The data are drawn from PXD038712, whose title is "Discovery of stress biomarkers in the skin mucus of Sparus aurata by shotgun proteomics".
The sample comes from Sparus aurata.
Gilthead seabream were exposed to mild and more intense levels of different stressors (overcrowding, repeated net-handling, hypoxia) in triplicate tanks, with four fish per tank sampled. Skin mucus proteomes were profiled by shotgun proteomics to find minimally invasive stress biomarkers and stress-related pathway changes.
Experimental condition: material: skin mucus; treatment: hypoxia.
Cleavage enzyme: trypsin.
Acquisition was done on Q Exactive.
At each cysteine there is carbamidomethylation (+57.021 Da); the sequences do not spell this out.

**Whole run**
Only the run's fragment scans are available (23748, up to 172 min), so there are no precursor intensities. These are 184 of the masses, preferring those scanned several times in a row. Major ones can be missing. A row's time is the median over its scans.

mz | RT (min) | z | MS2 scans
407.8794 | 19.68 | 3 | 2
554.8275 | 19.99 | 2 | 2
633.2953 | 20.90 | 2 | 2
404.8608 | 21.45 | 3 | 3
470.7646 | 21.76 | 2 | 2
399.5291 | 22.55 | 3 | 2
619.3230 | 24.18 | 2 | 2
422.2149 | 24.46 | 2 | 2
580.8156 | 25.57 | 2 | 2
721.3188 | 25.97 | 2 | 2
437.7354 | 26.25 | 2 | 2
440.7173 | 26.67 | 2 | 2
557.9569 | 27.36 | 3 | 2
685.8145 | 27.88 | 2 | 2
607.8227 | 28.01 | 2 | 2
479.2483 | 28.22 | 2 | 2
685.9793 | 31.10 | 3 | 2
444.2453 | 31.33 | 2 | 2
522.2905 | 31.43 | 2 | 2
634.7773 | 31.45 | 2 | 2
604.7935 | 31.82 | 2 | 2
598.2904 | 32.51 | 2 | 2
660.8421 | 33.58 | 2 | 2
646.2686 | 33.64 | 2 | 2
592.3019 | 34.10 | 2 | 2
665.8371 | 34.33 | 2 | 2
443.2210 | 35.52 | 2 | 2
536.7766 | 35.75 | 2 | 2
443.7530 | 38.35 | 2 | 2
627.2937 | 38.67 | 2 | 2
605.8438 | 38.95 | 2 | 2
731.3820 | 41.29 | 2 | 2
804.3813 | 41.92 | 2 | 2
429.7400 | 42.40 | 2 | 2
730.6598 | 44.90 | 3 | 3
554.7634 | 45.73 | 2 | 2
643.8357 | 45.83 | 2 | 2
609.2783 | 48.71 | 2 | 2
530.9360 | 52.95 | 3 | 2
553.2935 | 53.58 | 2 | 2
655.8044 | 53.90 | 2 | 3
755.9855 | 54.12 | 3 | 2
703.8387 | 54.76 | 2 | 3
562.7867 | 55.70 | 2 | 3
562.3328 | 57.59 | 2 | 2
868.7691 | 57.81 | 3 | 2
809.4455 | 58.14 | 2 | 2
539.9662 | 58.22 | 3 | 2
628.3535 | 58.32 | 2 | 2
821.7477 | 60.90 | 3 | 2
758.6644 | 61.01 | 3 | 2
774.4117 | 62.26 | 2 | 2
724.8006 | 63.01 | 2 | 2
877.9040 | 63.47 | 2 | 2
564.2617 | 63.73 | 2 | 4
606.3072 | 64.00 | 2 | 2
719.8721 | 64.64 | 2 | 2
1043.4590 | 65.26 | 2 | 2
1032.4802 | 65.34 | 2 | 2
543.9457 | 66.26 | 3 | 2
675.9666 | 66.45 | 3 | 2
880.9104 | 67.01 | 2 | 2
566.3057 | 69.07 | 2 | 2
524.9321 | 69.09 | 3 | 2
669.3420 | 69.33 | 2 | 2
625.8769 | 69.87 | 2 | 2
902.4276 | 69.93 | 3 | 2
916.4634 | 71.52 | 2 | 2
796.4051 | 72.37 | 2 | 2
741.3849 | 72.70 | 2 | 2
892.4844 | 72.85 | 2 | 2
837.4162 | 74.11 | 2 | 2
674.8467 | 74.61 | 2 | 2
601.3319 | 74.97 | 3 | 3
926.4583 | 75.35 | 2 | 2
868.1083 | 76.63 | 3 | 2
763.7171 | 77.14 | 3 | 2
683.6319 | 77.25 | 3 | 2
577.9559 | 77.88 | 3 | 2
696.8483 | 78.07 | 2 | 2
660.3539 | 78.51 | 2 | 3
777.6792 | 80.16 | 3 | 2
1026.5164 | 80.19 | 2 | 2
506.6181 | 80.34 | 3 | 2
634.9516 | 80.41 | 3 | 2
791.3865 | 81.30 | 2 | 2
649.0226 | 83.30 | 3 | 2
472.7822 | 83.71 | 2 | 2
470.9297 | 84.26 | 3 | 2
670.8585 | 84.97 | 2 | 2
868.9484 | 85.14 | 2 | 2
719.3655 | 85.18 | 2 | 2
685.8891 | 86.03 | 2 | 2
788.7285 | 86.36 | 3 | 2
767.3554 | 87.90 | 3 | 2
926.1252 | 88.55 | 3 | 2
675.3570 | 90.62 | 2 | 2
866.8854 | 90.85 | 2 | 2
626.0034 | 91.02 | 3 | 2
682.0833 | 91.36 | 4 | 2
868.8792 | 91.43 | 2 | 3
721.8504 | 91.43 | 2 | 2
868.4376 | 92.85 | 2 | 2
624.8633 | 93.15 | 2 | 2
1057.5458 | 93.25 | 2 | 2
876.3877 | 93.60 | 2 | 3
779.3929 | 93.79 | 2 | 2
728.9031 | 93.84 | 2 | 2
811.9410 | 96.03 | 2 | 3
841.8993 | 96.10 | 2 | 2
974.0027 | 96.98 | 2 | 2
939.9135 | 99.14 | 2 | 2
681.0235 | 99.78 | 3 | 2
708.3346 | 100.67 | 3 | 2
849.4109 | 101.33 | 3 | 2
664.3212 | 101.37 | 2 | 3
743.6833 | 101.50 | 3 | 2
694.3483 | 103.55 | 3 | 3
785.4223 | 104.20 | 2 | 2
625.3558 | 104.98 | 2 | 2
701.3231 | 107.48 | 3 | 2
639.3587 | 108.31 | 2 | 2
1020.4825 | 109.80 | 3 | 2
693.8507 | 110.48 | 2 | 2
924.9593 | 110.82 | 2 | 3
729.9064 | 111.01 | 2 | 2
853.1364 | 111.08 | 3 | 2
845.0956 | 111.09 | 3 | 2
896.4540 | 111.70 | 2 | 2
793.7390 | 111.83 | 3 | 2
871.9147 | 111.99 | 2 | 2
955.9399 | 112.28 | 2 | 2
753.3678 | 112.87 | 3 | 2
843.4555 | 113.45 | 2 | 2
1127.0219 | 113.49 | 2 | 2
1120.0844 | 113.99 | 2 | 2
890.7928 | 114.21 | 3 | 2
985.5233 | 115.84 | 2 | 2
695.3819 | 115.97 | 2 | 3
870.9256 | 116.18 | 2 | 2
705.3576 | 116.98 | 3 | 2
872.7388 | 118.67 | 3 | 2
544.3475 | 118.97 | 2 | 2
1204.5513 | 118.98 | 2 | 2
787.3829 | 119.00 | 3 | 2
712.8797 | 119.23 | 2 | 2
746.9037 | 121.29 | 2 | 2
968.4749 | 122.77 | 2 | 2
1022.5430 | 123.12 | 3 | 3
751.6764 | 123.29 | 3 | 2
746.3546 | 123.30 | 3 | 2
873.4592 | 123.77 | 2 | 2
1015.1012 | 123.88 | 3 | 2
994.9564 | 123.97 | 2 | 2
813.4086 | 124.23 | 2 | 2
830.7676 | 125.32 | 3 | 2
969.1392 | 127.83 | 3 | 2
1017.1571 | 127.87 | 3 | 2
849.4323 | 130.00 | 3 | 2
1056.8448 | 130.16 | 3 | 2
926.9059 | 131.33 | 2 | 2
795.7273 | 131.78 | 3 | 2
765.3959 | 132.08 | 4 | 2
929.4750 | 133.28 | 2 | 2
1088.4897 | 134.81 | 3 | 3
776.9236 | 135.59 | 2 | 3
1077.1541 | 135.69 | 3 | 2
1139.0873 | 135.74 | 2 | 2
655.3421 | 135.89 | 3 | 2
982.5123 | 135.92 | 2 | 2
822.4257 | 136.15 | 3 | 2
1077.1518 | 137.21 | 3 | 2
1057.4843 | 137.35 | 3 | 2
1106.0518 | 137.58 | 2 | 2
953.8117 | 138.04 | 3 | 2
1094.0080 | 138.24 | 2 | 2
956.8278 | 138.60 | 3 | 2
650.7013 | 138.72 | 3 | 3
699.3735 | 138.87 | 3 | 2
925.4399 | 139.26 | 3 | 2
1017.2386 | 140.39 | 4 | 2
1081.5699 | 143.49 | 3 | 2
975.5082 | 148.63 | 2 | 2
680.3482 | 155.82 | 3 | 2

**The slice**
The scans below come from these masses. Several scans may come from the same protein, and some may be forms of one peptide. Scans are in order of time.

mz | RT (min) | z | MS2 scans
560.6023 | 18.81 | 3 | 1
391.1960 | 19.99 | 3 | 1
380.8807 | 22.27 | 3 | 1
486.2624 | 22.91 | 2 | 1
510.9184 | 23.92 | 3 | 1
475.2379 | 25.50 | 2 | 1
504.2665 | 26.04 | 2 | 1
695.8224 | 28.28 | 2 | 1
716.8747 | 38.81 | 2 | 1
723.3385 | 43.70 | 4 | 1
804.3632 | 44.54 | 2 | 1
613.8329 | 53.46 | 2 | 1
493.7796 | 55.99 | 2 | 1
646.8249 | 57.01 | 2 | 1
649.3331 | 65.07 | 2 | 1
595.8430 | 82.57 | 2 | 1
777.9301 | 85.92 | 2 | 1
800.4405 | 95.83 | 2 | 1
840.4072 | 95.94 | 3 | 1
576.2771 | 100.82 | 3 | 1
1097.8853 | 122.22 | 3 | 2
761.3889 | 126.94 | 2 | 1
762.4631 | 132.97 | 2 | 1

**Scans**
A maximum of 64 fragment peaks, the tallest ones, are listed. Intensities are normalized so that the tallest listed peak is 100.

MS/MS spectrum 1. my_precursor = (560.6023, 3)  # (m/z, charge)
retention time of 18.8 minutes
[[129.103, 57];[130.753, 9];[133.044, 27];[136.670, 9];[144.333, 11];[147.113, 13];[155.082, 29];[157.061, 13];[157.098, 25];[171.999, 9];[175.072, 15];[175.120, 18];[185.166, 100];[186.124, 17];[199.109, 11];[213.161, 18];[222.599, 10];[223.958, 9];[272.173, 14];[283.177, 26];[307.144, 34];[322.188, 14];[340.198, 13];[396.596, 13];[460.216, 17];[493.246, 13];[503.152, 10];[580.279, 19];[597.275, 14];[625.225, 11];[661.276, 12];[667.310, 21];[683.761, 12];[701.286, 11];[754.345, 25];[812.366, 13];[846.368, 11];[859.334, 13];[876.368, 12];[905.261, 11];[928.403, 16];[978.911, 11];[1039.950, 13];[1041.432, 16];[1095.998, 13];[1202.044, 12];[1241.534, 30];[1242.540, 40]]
Match: VGPGKPTDSSSSSSVCK [99%]
Annotated peaks: [(129.10, "a2"), (133.04, "Imm-C(cam)"), (147.11, "y1"), (157.10, "b2"), (283.18, "int PGK"), (307.14, "y2"), (340.20, "int GPGK"), (493.25, "y4"), (580.28, "y5"), (667.31, "y6"), (754.35, "y7"), (928.40, "y9"), (1241.53, "y12"), (1242.54, "y12 iso1")]

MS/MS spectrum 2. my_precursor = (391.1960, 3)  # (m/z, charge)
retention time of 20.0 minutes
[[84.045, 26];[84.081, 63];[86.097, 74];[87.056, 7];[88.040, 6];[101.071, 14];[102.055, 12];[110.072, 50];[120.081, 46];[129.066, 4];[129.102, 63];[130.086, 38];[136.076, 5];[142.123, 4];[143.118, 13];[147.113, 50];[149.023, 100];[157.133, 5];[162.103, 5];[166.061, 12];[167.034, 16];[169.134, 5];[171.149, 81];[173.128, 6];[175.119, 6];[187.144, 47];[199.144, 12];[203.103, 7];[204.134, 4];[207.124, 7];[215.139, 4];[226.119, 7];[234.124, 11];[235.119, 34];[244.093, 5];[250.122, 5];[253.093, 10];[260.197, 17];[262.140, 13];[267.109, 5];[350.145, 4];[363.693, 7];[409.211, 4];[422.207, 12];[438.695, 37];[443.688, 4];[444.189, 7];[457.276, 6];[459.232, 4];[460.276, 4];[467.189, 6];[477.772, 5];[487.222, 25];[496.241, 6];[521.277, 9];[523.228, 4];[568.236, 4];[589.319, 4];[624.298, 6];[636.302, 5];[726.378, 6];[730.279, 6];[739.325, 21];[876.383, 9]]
Match: VVPHDQSFDK [99%]
Annotated peaks: [(84.05, "Imm-Q-NH3"), (84.08, "Imm-K-NH3"), (88.04, "Imm-D"), (101.07, "Imm-Q"), (110.07, "Imm-H"), (120.08, "Imm-F"), (129.10, "y1-H2O"), (130.09, "y1-NH3"), (147.11, "y1"), (171.15, "a2"), (199.14, "b2"), (262.14, "y2"), (350.15, "int PHD"), (409.21, "y3"), (438.70, "y7 2+"), (487.22, "y8 2+"), (496.24, "y4"), (624.30, "y5"), (739.33, "y6"), (876.38, "y7")]

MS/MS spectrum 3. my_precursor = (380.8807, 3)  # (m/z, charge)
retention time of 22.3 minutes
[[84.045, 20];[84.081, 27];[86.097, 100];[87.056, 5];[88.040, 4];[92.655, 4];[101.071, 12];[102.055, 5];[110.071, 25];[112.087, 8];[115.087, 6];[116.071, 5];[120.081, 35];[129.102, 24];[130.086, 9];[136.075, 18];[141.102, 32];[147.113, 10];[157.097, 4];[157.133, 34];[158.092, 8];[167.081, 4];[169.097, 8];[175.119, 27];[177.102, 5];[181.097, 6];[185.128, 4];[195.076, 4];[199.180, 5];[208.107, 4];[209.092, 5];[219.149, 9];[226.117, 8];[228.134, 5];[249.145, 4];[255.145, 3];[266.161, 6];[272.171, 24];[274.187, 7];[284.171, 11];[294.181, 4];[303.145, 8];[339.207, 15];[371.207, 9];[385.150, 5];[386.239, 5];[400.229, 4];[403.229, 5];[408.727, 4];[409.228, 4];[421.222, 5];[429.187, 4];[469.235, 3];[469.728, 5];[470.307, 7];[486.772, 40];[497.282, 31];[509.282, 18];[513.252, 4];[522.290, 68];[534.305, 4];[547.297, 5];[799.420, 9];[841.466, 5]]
Match: PAGVYRPPGAR [99%]
Annotated peaks: [(112.09, "Imm-R-NH3"), (136.08, "Imm-Y"), (141.10, "a2"), (158.09, "y1-NH3"), (169.10, "b2"), (175.12, "y1"), (208.11, "b3-H2O"), (226.12, "b3"), (228.13, "int AGV"), (249.15, "y5 2+"), (371.21, "b7 2+"), (400.23, "y4"), (408.73, "y7 2+"), (409.23, "y7 2+ iso1"), (486.77, "y9 2+"), (497.28, "y5"), (522.29, "y10 2+"), (799.42, "y7-NH3")]

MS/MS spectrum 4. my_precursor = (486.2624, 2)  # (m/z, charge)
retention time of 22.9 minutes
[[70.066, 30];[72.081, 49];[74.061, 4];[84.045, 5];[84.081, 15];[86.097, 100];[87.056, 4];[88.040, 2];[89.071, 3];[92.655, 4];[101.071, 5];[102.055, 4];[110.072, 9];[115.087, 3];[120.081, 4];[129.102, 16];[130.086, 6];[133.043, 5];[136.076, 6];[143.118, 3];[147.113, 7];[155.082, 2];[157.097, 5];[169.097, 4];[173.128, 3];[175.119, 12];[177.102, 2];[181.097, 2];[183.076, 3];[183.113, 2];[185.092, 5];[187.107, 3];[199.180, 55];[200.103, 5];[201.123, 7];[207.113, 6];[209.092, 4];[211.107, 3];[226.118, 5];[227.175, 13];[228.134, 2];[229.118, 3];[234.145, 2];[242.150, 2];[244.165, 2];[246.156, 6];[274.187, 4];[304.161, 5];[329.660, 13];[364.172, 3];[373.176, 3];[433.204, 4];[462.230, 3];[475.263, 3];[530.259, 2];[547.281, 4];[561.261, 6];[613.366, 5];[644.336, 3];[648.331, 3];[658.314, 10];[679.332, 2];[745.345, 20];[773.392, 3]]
Match: LISPQEER [99%]
Annotated peaks: [(70.07, "Imm-P"), (84.05, "Imm-E-H2O"), (86.10, "Imm-L/I"), (101.07, "Imm-Q"), (102.06, "Imm-E"), (157.10, "int SP-CO"), (173.13, "int IS-CO"), (175.12, "y1"), (183.11, "int IS-H2O"), (185.09, "int SP"), (199.18, "a2"), (201.12, "int IS"), (226.12, "int PQ"), (227.18, "b2"), (304.16, "y2"), (329.66, "y5 2+"), (364.17, "y6-H2O 2+"), (373.18, "y6 2+"), (433.20, "y3"), (561.26, "y4"), (658.31, "y5"), (745.35, "y6")]

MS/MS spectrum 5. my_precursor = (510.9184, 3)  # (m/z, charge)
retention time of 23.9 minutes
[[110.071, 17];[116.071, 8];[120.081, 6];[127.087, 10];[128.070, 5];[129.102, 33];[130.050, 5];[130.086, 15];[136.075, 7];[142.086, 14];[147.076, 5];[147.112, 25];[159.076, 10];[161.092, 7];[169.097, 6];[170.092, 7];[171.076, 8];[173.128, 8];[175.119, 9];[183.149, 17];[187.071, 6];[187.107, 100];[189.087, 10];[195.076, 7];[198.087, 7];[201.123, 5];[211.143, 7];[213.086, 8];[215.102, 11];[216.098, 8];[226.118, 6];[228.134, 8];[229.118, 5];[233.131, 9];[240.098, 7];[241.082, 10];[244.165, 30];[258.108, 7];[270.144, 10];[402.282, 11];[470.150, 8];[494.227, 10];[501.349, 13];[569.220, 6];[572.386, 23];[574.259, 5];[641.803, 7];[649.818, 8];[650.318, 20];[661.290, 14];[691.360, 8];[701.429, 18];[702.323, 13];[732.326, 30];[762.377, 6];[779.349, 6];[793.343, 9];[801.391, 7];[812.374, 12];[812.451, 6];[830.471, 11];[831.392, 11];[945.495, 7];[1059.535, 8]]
Match: DVQENDEEAVRVK [99%]
Annotated peaks: [(129.10, "y1-H2O"), (130.09, "y1-NH3"), (147.11, "y1"), (187.11, "a2"), (215.10, "b2"), (402.28, "y3"), (501.35, "y4"), (569.22, "b5-NH3"), (572.39, "y5"), (649.82, "y11-H2O 2+"), (701.43, "y6"), (830.47, "y7"), (945.50, "y8"), (1059.54, "y9")]
Probably co-isolated: STVASMMHR, charge 2, m/z 510.24; its peaks: y1 175.12, b2 189.09, y4 574.26, y5 661.29, y6 732.33, y7 831.39

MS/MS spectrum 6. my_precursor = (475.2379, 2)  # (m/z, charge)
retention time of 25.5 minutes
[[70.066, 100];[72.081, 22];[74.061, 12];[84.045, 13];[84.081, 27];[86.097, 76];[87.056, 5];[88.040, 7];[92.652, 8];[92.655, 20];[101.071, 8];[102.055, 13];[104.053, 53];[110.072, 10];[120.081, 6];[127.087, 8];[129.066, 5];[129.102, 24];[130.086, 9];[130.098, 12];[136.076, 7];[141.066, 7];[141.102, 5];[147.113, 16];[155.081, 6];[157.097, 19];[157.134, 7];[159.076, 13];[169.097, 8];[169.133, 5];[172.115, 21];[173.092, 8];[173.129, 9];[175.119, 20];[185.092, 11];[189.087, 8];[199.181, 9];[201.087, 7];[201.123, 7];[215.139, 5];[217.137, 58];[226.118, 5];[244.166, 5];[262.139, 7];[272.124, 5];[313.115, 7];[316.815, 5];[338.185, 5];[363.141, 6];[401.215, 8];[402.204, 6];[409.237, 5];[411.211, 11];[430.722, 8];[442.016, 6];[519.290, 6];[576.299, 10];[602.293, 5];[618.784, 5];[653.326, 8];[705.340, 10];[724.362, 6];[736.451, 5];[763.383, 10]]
Match: MLESNIDK [95%]
Annotated peaks: [(84.05, "Imm-E-H2O"), (84.08, "Imm-K-NH3"), (86.10, "Imm-L/I"), (87.06, "Imm-N"), (88.04, "Imm-D"), (102.06, "Imm-E"), (104.05, "Imm-M"), (129.10, "y1-H2O"), (130.09, "y1-NH3"), (147.11, "y1"), (217.14, "a2"), (262.14, "y2"), (576.30, "y5"), (705.34, "y6")]

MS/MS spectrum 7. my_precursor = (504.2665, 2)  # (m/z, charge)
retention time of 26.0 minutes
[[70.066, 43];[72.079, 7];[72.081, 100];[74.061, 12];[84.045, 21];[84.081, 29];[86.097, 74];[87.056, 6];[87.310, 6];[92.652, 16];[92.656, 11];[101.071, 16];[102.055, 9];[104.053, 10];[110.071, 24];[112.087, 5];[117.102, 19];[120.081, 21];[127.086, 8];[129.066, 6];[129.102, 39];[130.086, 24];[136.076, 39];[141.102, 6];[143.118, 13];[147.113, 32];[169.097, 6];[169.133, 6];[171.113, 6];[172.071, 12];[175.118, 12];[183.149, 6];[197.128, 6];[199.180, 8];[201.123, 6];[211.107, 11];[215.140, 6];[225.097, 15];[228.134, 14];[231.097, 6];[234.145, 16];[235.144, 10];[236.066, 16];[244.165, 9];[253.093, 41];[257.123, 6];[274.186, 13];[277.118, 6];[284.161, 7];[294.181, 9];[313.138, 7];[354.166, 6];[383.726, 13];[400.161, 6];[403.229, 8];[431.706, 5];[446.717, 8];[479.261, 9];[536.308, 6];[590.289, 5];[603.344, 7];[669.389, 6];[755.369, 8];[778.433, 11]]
Match: unknown

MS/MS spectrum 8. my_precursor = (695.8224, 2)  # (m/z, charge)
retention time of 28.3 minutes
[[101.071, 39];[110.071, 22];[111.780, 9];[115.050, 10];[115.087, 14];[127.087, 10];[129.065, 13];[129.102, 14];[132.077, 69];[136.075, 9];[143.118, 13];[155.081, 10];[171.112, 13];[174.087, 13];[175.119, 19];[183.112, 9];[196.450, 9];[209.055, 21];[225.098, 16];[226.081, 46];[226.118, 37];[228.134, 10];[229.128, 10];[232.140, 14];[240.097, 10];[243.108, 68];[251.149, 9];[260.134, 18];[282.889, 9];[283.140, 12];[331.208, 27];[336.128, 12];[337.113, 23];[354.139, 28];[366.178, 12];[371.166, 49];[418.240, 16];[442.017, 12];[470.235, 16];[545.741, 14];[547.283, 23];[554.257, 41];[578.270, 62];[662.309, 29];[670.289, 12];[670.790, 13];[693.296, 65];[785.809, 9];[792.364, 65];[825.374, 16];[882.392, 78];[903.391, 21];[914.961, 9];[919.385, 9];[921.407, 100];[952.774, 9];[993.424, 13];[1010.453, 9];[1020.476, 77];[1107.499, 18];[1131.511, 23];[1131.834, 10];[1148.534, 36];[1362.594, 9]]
Match: NQQVEVDCSVGR [99%]
Annotated peaks: [(101.07, "Imm-Q"), (175.12, "y1"), (225.10, "b2-H2O"), (226.08, "b2-NH3"), (228.13, "int QV"), (232.14, "y2"), (243.11, "b2"), (331.21, "y3"), (354.14, "b3-NH3"), (371.17, "b3"), (418.24, "y4"), (470.24, "b4"), (578.27, "y5"), (693.30, "y6"), (792.36, "y7"), (903.39, "y8-H2O"), (921.41, "y8"), (1020.48, "y9"), (1131.51, "y10-NH3"), (1148.53, "y10")]

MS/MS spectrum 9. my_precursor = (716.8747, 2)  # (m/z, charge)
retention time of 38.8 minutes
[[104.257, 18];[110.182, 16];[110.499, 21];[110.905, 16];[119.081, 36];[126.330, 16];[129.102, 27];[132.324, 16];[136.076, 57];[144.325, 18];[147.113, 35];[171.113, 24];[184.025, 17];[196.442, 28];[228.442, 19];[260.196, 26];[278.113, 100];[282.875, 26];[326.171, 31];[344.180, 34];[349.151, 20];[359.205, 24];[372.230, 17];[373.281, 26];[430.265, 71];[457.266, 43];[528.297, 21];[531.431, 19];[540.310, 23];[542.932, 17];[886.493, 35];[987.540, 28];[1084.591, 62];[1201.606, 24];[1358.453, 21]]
Match: YNAPTSQIQPSVK [99%]
Annotated peaks: [(129.10, "y1-H2O"), (136.08, "Imm-Y"), (147.11, "y1"), (278.11, "b2"), (349.15, "b3"), (430.27, "y4"), (540.31, "y5-H2O"), (886.49, "y8"), (987.54, "y9"), (1084.59, "y10")]

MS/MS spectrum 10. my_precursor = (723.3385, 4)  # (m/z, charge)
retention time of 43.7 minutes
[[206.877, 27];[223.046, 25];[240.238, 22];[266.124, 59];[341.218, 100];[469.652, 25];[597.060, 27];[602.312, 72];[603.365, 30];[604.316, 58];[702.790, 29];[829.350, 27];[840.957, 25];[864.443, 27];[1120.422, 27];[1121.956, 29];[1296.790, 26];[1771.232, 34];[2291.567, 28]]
Match: HQPAAVPEPPQKDEDEEEYVSSSPPK [60%]; else anything else [40%]
Annotated peaks: [(266.12, "b2"), (341.22, "y3"), (602.31, "y6"), (604.32, "b6"), (864.44, "y8")]

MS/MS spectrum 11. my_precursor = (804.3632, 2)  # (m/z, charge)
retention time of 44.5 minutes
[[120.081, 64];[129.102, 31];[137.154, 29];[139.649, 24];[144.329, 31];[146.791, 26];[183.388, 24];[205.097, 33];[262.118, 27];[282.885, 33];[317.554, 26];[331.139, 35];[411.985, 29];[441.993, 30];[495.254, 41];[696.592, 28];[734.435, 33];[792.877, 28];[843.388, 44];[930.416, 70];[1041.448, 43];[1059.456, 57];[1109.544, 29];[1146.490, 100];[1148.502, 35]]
Match: FGGSLSESSSSSSGGFK [90%]
Annotated peaks: [(120.08, "Imm-F"), (129.10, "y1-H2O"), (205.10, "b2"), (262.12, "b3"), (331.14, "b4-H2O"), (495.25, "y5"), (843.39, "y9"), (930.42, "y10"), (1041.45, "y11-H2O"), (1059.46, "y11"), (1146.49, "y12")]

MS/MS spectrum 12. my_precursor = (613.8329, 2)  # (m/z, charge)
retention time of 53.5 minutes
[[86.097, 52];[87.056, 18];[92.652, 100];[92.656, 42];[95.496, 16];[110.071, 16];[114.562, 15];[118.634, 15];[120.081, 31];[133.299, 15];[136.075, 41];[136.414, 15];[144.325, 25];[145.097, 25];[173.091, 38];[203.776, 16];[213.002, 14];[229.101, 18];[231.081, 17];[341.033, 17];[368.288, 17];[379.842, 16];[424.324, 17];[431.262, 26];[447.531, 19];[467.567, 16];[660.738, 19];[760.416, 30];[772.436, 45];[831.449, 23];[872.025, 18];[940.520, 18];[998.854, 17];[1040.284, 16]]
Match: TANPAPMIGLNK [75%]; else anything else [25%]
Annotated peaks: [(86.10, "Imm-L/I"), (87.06, "Imm-N"), (145.10, "a2"), (173.09, "b2"), (431.26, "y4"), (772.44, "y7"), (940.52, "y9")]

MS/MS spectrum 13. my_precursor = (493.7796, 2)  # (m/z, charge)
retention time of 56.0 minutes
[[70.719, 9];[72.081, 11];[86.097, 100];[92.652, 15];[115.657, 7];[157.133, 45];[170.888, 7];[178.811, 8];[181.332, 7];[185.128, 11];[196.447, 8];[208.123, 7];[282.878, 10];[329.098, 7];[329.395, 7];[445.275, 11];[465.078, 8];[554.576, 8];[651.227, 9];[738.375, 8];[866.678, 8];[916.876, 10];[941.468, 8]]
Match: ALEDIGQLK [90%]
Annotated peaks: [(86.10, "Imm-L/I"), (157.13, "a2"), (185.13, "b2"), (445.28, "y4")]

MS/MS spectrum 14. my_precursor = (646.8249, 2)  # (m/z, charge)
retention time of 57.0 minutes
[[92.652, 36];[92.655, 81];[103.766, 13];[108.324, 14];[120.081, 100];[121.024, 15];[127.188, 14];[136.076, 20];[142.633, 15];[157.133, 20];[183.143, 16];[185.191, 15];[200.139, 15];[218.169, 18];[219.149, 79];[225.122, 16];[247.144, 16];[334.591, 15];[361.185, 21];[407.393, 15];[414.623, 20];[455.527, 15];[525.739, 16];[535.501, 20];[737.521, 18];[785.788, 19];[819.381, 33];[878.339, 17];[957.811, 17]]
Match: FVNLSDNDLQK [90%]
Annotated peaks: [(120.08, "Imm-F"), (219.15, "a2"), (247.14, "b2"), (361.19, "b3"), (819.38, "y7")]

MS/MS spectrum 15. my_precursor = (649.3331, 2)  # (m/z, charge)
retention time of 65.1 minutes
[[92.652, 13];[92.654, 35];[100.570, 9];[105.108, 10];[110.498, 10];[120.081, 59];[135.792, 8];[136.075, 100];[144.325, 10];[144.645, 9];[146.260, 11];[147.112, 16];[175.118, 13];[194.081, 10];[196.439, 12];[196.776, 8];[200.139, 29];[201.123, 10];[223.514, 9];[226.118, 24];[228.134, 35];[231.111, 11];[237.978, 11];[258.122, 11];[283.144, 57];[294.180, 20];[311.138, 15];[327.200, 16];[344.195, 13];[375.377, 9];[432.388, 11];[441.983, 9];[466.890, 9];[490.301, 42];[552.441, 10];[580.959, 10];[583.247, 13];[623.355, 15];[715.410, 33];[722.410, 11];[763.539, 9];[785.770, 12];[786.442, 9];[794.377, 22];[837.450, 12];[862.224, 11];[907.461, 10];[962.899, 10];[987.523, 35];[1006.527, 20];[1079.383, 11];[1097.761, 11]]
Match: YFSNAPQPVFK [99%]
Annotated peaks: [(120.08, "Imm-F"), (136.08, "Imm-Y"), (147.11, "y1"), (226.12, "int PQ"), (283.14, "a2"), (294.18, "y2"), (311.14, "b2"), (344.20, "int PVF"), (490.30, "y4"), (583.25, "b5"), (715.41, "y6"), (786.44, "y7"), (987.52, "y9")]

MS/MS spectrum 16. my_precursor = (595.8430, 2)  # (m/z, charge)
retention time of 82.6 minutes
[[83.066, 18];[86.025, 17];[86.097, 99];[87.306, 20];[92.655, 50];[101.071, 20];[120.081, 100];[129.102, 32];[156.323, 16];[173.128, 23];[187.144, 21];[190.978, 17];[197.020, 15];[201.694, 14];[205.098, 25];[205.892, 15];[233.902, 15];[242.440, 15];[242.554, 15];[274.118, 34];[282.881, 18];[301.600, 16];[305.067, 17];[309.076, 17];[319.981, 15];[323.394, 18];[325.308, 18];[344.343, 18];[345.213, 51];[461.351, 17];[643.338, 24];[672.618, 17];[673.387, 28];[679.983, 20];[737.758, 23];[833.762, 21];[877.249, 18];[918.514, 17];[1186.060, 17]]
Match: FGSLLSIQPTK [65%]; else anything else [35%]
Annotated peaks: [(86.10, "Imm-L/I"), (101.07, "Imm-Q"), (120.08, "Imm-F"), (129.10, "y1-H2O"), (205.10, "b2"), (274.12, "b3-H2O"), (345.21, "y3"), (673.39, "y6")]

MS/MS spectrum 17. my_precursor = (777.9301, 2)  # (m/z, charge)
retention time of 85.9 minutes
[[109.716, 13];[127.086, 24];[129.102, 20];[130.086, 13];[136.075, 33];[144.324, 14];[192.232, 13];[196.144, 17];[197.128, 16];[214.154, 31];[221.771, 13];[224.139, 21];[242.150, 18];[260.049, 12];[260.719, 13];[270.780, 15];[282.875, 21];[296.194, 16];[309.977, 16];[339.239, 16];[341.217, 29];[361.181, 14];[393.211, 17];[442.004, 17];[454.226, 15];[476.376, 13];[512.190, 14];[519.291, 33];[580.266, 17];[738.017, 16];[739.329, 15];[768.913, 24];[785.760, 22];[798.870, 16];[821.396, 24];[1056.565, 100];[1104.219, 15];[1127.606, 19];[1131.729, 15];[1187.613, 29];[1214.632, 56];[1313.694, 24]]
Match: QLVSAPTALALEGER [90%]
Annotated peaks: [(214.15, "a2"), (224.14, "b2-H2O"), (242.15, "b2"), (341.22, "b3"), (361.18, "y3"), (768.91, "parent-H2O 2+"), (1056.57, "y10"), (1127.61, "y11"), (1214.63, "y12"), (1313.69, "y13")]

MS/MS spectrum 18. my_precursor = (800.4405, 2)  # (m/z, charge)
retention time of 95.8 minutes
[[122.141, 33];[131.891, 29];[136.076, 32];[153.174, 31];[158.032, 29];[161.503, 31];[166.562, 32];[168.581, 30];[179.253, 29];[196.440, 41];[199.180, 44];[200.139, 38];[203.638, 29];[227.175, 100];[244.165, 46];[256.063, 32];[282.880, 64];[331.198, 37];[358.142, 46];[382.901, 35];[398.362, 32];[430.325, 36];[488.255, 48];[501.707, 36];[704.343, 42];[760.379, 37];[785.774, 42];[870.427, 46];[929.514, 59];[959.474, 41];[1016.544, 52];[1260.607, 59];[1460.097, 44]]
Match: LLIDESSQLLQQGR [90%]
Annotated peaks: [(199.18, "a2"), (227.18, "b2"), (488.26, "y4"), (929.51, "y8"), (1016.54, "y9"), (1260.61, "y11")]

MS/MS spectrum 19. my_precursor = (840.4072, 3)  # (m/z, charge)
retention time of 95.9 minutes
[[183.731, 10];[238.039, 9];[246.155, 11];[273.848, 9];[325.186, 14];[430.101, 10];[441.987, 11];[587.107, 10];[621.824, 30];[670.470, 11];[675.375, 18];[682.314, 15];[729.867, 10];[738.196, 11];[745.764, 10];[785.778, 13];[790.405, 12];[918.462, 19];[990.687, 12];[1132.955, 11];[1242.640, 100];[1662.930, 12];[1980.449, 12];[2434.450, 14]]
Match: SSCSNVVSSAQGLPGAVQDQLTSAR [60%]; else anything else [40%]
Annotated peaks: [(246.16, "y2"), (325.19, "int GLPG"), (621.82, "y12 2+"), (675.38, "y6"), (790.41, "y7"), (918.46, "y8"), (1242.64, "y12")]

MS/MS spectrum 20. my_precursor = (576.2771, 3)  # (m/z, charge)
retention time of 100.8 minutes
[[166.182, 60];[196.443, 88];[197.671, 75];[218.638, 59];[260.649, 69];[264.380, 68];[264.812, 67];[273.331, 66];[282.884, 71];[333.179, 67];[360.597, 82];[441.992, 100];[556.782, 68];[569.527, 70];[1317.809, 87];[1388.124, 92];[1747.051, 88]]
Match: EQVEEINELFYDAK [60%]; else anything else [40%]
Annotated peaks: [(333.18, "y3"), (556.78, "y9 2+")]

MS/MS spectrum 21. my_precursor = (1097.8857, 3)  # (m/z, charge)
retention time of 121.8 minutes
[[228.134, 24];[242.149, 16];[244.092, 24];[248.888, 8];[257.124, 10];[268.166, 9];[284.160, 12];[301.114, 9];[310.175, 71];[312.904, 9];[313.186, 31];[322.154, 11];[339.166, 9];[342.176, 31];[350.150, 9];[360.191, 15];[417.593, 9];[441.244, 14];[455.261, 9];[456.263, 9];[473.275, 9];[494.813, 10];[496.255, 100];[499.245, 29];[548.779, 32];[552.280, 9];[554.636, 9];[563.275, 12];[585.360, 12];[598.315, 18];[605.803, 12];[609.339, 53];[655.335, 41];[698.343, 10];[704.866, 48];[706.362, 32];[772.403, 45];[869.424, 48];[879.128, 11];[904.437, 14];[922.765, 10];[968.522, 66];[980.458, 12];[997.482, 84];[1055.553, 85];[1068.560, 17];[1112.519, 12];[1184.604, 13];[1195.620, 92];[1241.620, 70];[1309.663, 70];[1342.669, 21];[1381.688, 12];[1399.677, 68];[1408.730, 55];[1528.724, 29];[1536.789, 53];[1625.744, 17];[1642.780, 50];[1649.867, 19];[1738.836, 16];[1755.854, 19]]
Match: not identified

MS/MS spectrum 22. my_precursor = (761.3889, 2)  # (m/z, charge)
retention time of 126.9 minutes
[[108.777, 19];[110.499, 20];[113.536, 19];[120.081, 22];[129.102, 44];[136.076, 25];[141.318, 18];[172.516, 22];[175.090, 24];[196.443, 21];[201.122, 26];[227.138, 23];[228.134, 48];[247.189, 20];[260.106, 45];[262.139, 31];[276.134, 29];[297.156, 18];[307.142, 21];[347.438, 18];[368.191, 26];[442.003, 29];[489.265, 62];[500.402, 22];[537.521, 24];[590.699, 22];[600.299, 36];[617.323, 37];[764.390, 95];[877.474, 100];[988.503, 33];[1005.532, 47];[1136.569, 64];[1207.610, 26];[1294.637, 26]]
Match: GGLSAMQLFQNLDK [99%]
Annotated peaks: [(120.08, "Imm-F"), (129.10, "y1-H2O"), (201.12, "int LS"), (228.13, "b3"), (260.11, "int MQ"), (262.14, "y2"), (276.13, "int FQ"), (297.16, "b4-H2O"), (368.19, "b5-H2O"), (489.27, "y4"), (600.30, "y5-NH3"), (617.32, "y5"), (764.39, "y6"), (877.47, "y7"), (988.50, "y8-NH3"), (1005.53, "y8"), (1136.57, "y9"), (1207.61, "y10"), (1294.64, "y11")]

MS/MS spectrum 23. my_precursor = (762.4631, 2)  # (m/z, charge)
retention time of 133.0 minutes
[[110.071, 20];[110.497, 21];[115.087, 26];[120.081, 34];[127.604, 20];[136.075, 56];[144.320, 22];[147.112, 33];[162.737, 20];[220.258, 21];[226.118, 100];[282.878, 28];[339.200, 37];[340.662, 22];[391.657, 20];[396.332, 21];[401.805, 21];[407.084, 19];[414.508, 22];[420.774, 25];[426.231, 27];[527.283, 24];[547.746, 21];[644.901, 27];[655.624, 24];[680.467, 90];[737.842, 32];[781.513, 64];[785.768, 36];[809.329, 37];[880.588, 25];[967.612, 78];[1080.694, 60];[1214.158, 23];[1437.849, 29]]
Match: AFPQLSVTPPLLLK [90%]
Annotated peaks: [(120.08, "Imm-F"), (147.11, "y1"), (339.20, "int PQL"), (426.23, "int PQLS"), (680.47, "y6"), (781.51, "y7"), (880.59, "y8"), (967.61, "y9"), (1080.69, "y10")]

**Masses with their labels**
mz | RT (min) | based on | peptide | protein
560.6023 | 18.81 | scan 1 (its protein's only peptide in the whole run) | VGPGKPTDSSSSSSVCK | PRKCB (rests on one peptide)
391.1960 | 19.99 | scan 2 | VVPHDQSFDK | Calpain-2 catalytic subunit (A0A671YMV5)
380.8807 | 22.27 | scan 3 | PAGVYRPPGAR | CDV3
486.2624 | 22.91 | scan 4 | LISPQEER | USP10
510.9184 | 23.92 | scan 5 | DVQENDEEAVRVK | PSMD11
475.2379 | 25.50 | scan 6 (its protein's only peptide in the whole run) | MLESNIDK | thiopurine S-methyltransferase (A0A671VXK9) (rests on one peptide)
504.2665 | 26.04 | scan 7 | no label | -
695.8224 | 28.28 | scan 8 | NQQVEVDCSVGR | COPS7A
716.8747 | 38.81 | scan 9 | YNAPTSQIQPSVK | SPAG9
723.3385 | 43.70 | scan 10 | HQPAAVPEPPQKDEDEEEYVSSSPPK (uncertain) | DAP, if the peptide is right
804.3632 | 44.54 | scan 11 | FGGSLSESSSSSSGGFK | ptdss1b
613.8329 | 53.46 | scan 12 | TANPAPMIGLNK (uncertain) | ddx61, if the peptide is right
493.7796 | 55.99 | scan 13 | ALEDIGQLK | Keratin, type II cytoskeletal 8 (A0A671WU88) (or a close relative)
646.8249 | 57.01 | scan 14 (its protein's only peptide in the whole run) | FVNLSDNDLQK | lcp2a (rests on one peptide)
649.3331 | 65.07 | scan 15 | YFSNAPQPVFK | AQR
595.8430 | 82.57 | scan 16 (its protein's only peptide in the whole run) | FGSLLSIQPTK (uncertain) | PTPA, if the peptide is right (rests on one peptide)
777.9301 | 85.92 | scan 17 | QLVSAPTALALEGER | nup214
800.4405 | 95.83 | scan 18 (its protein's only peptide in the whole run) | LLIDESSQLLQQGR | UGGT2 (rests on one peptide)
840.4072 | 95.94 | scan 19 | SSCSNVVSSAQGLPGAVQDQLTSAR (uncertain) | plin3, if the peptide is right
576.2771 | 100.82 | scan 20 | EQVEEINELFYDAK (uncertain) | RUVBL1, if the peptide is right
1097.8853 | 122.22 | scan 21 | no label | -
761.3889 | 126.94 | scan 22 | GGLSAMQLFQNLDK | Actin-related protein 2/3 complex subunit (A0A671UDP1)
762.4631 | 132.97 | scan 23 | AFPQLSVTPPLLLK | UBC core domain-containing protein (A0A671TNC2)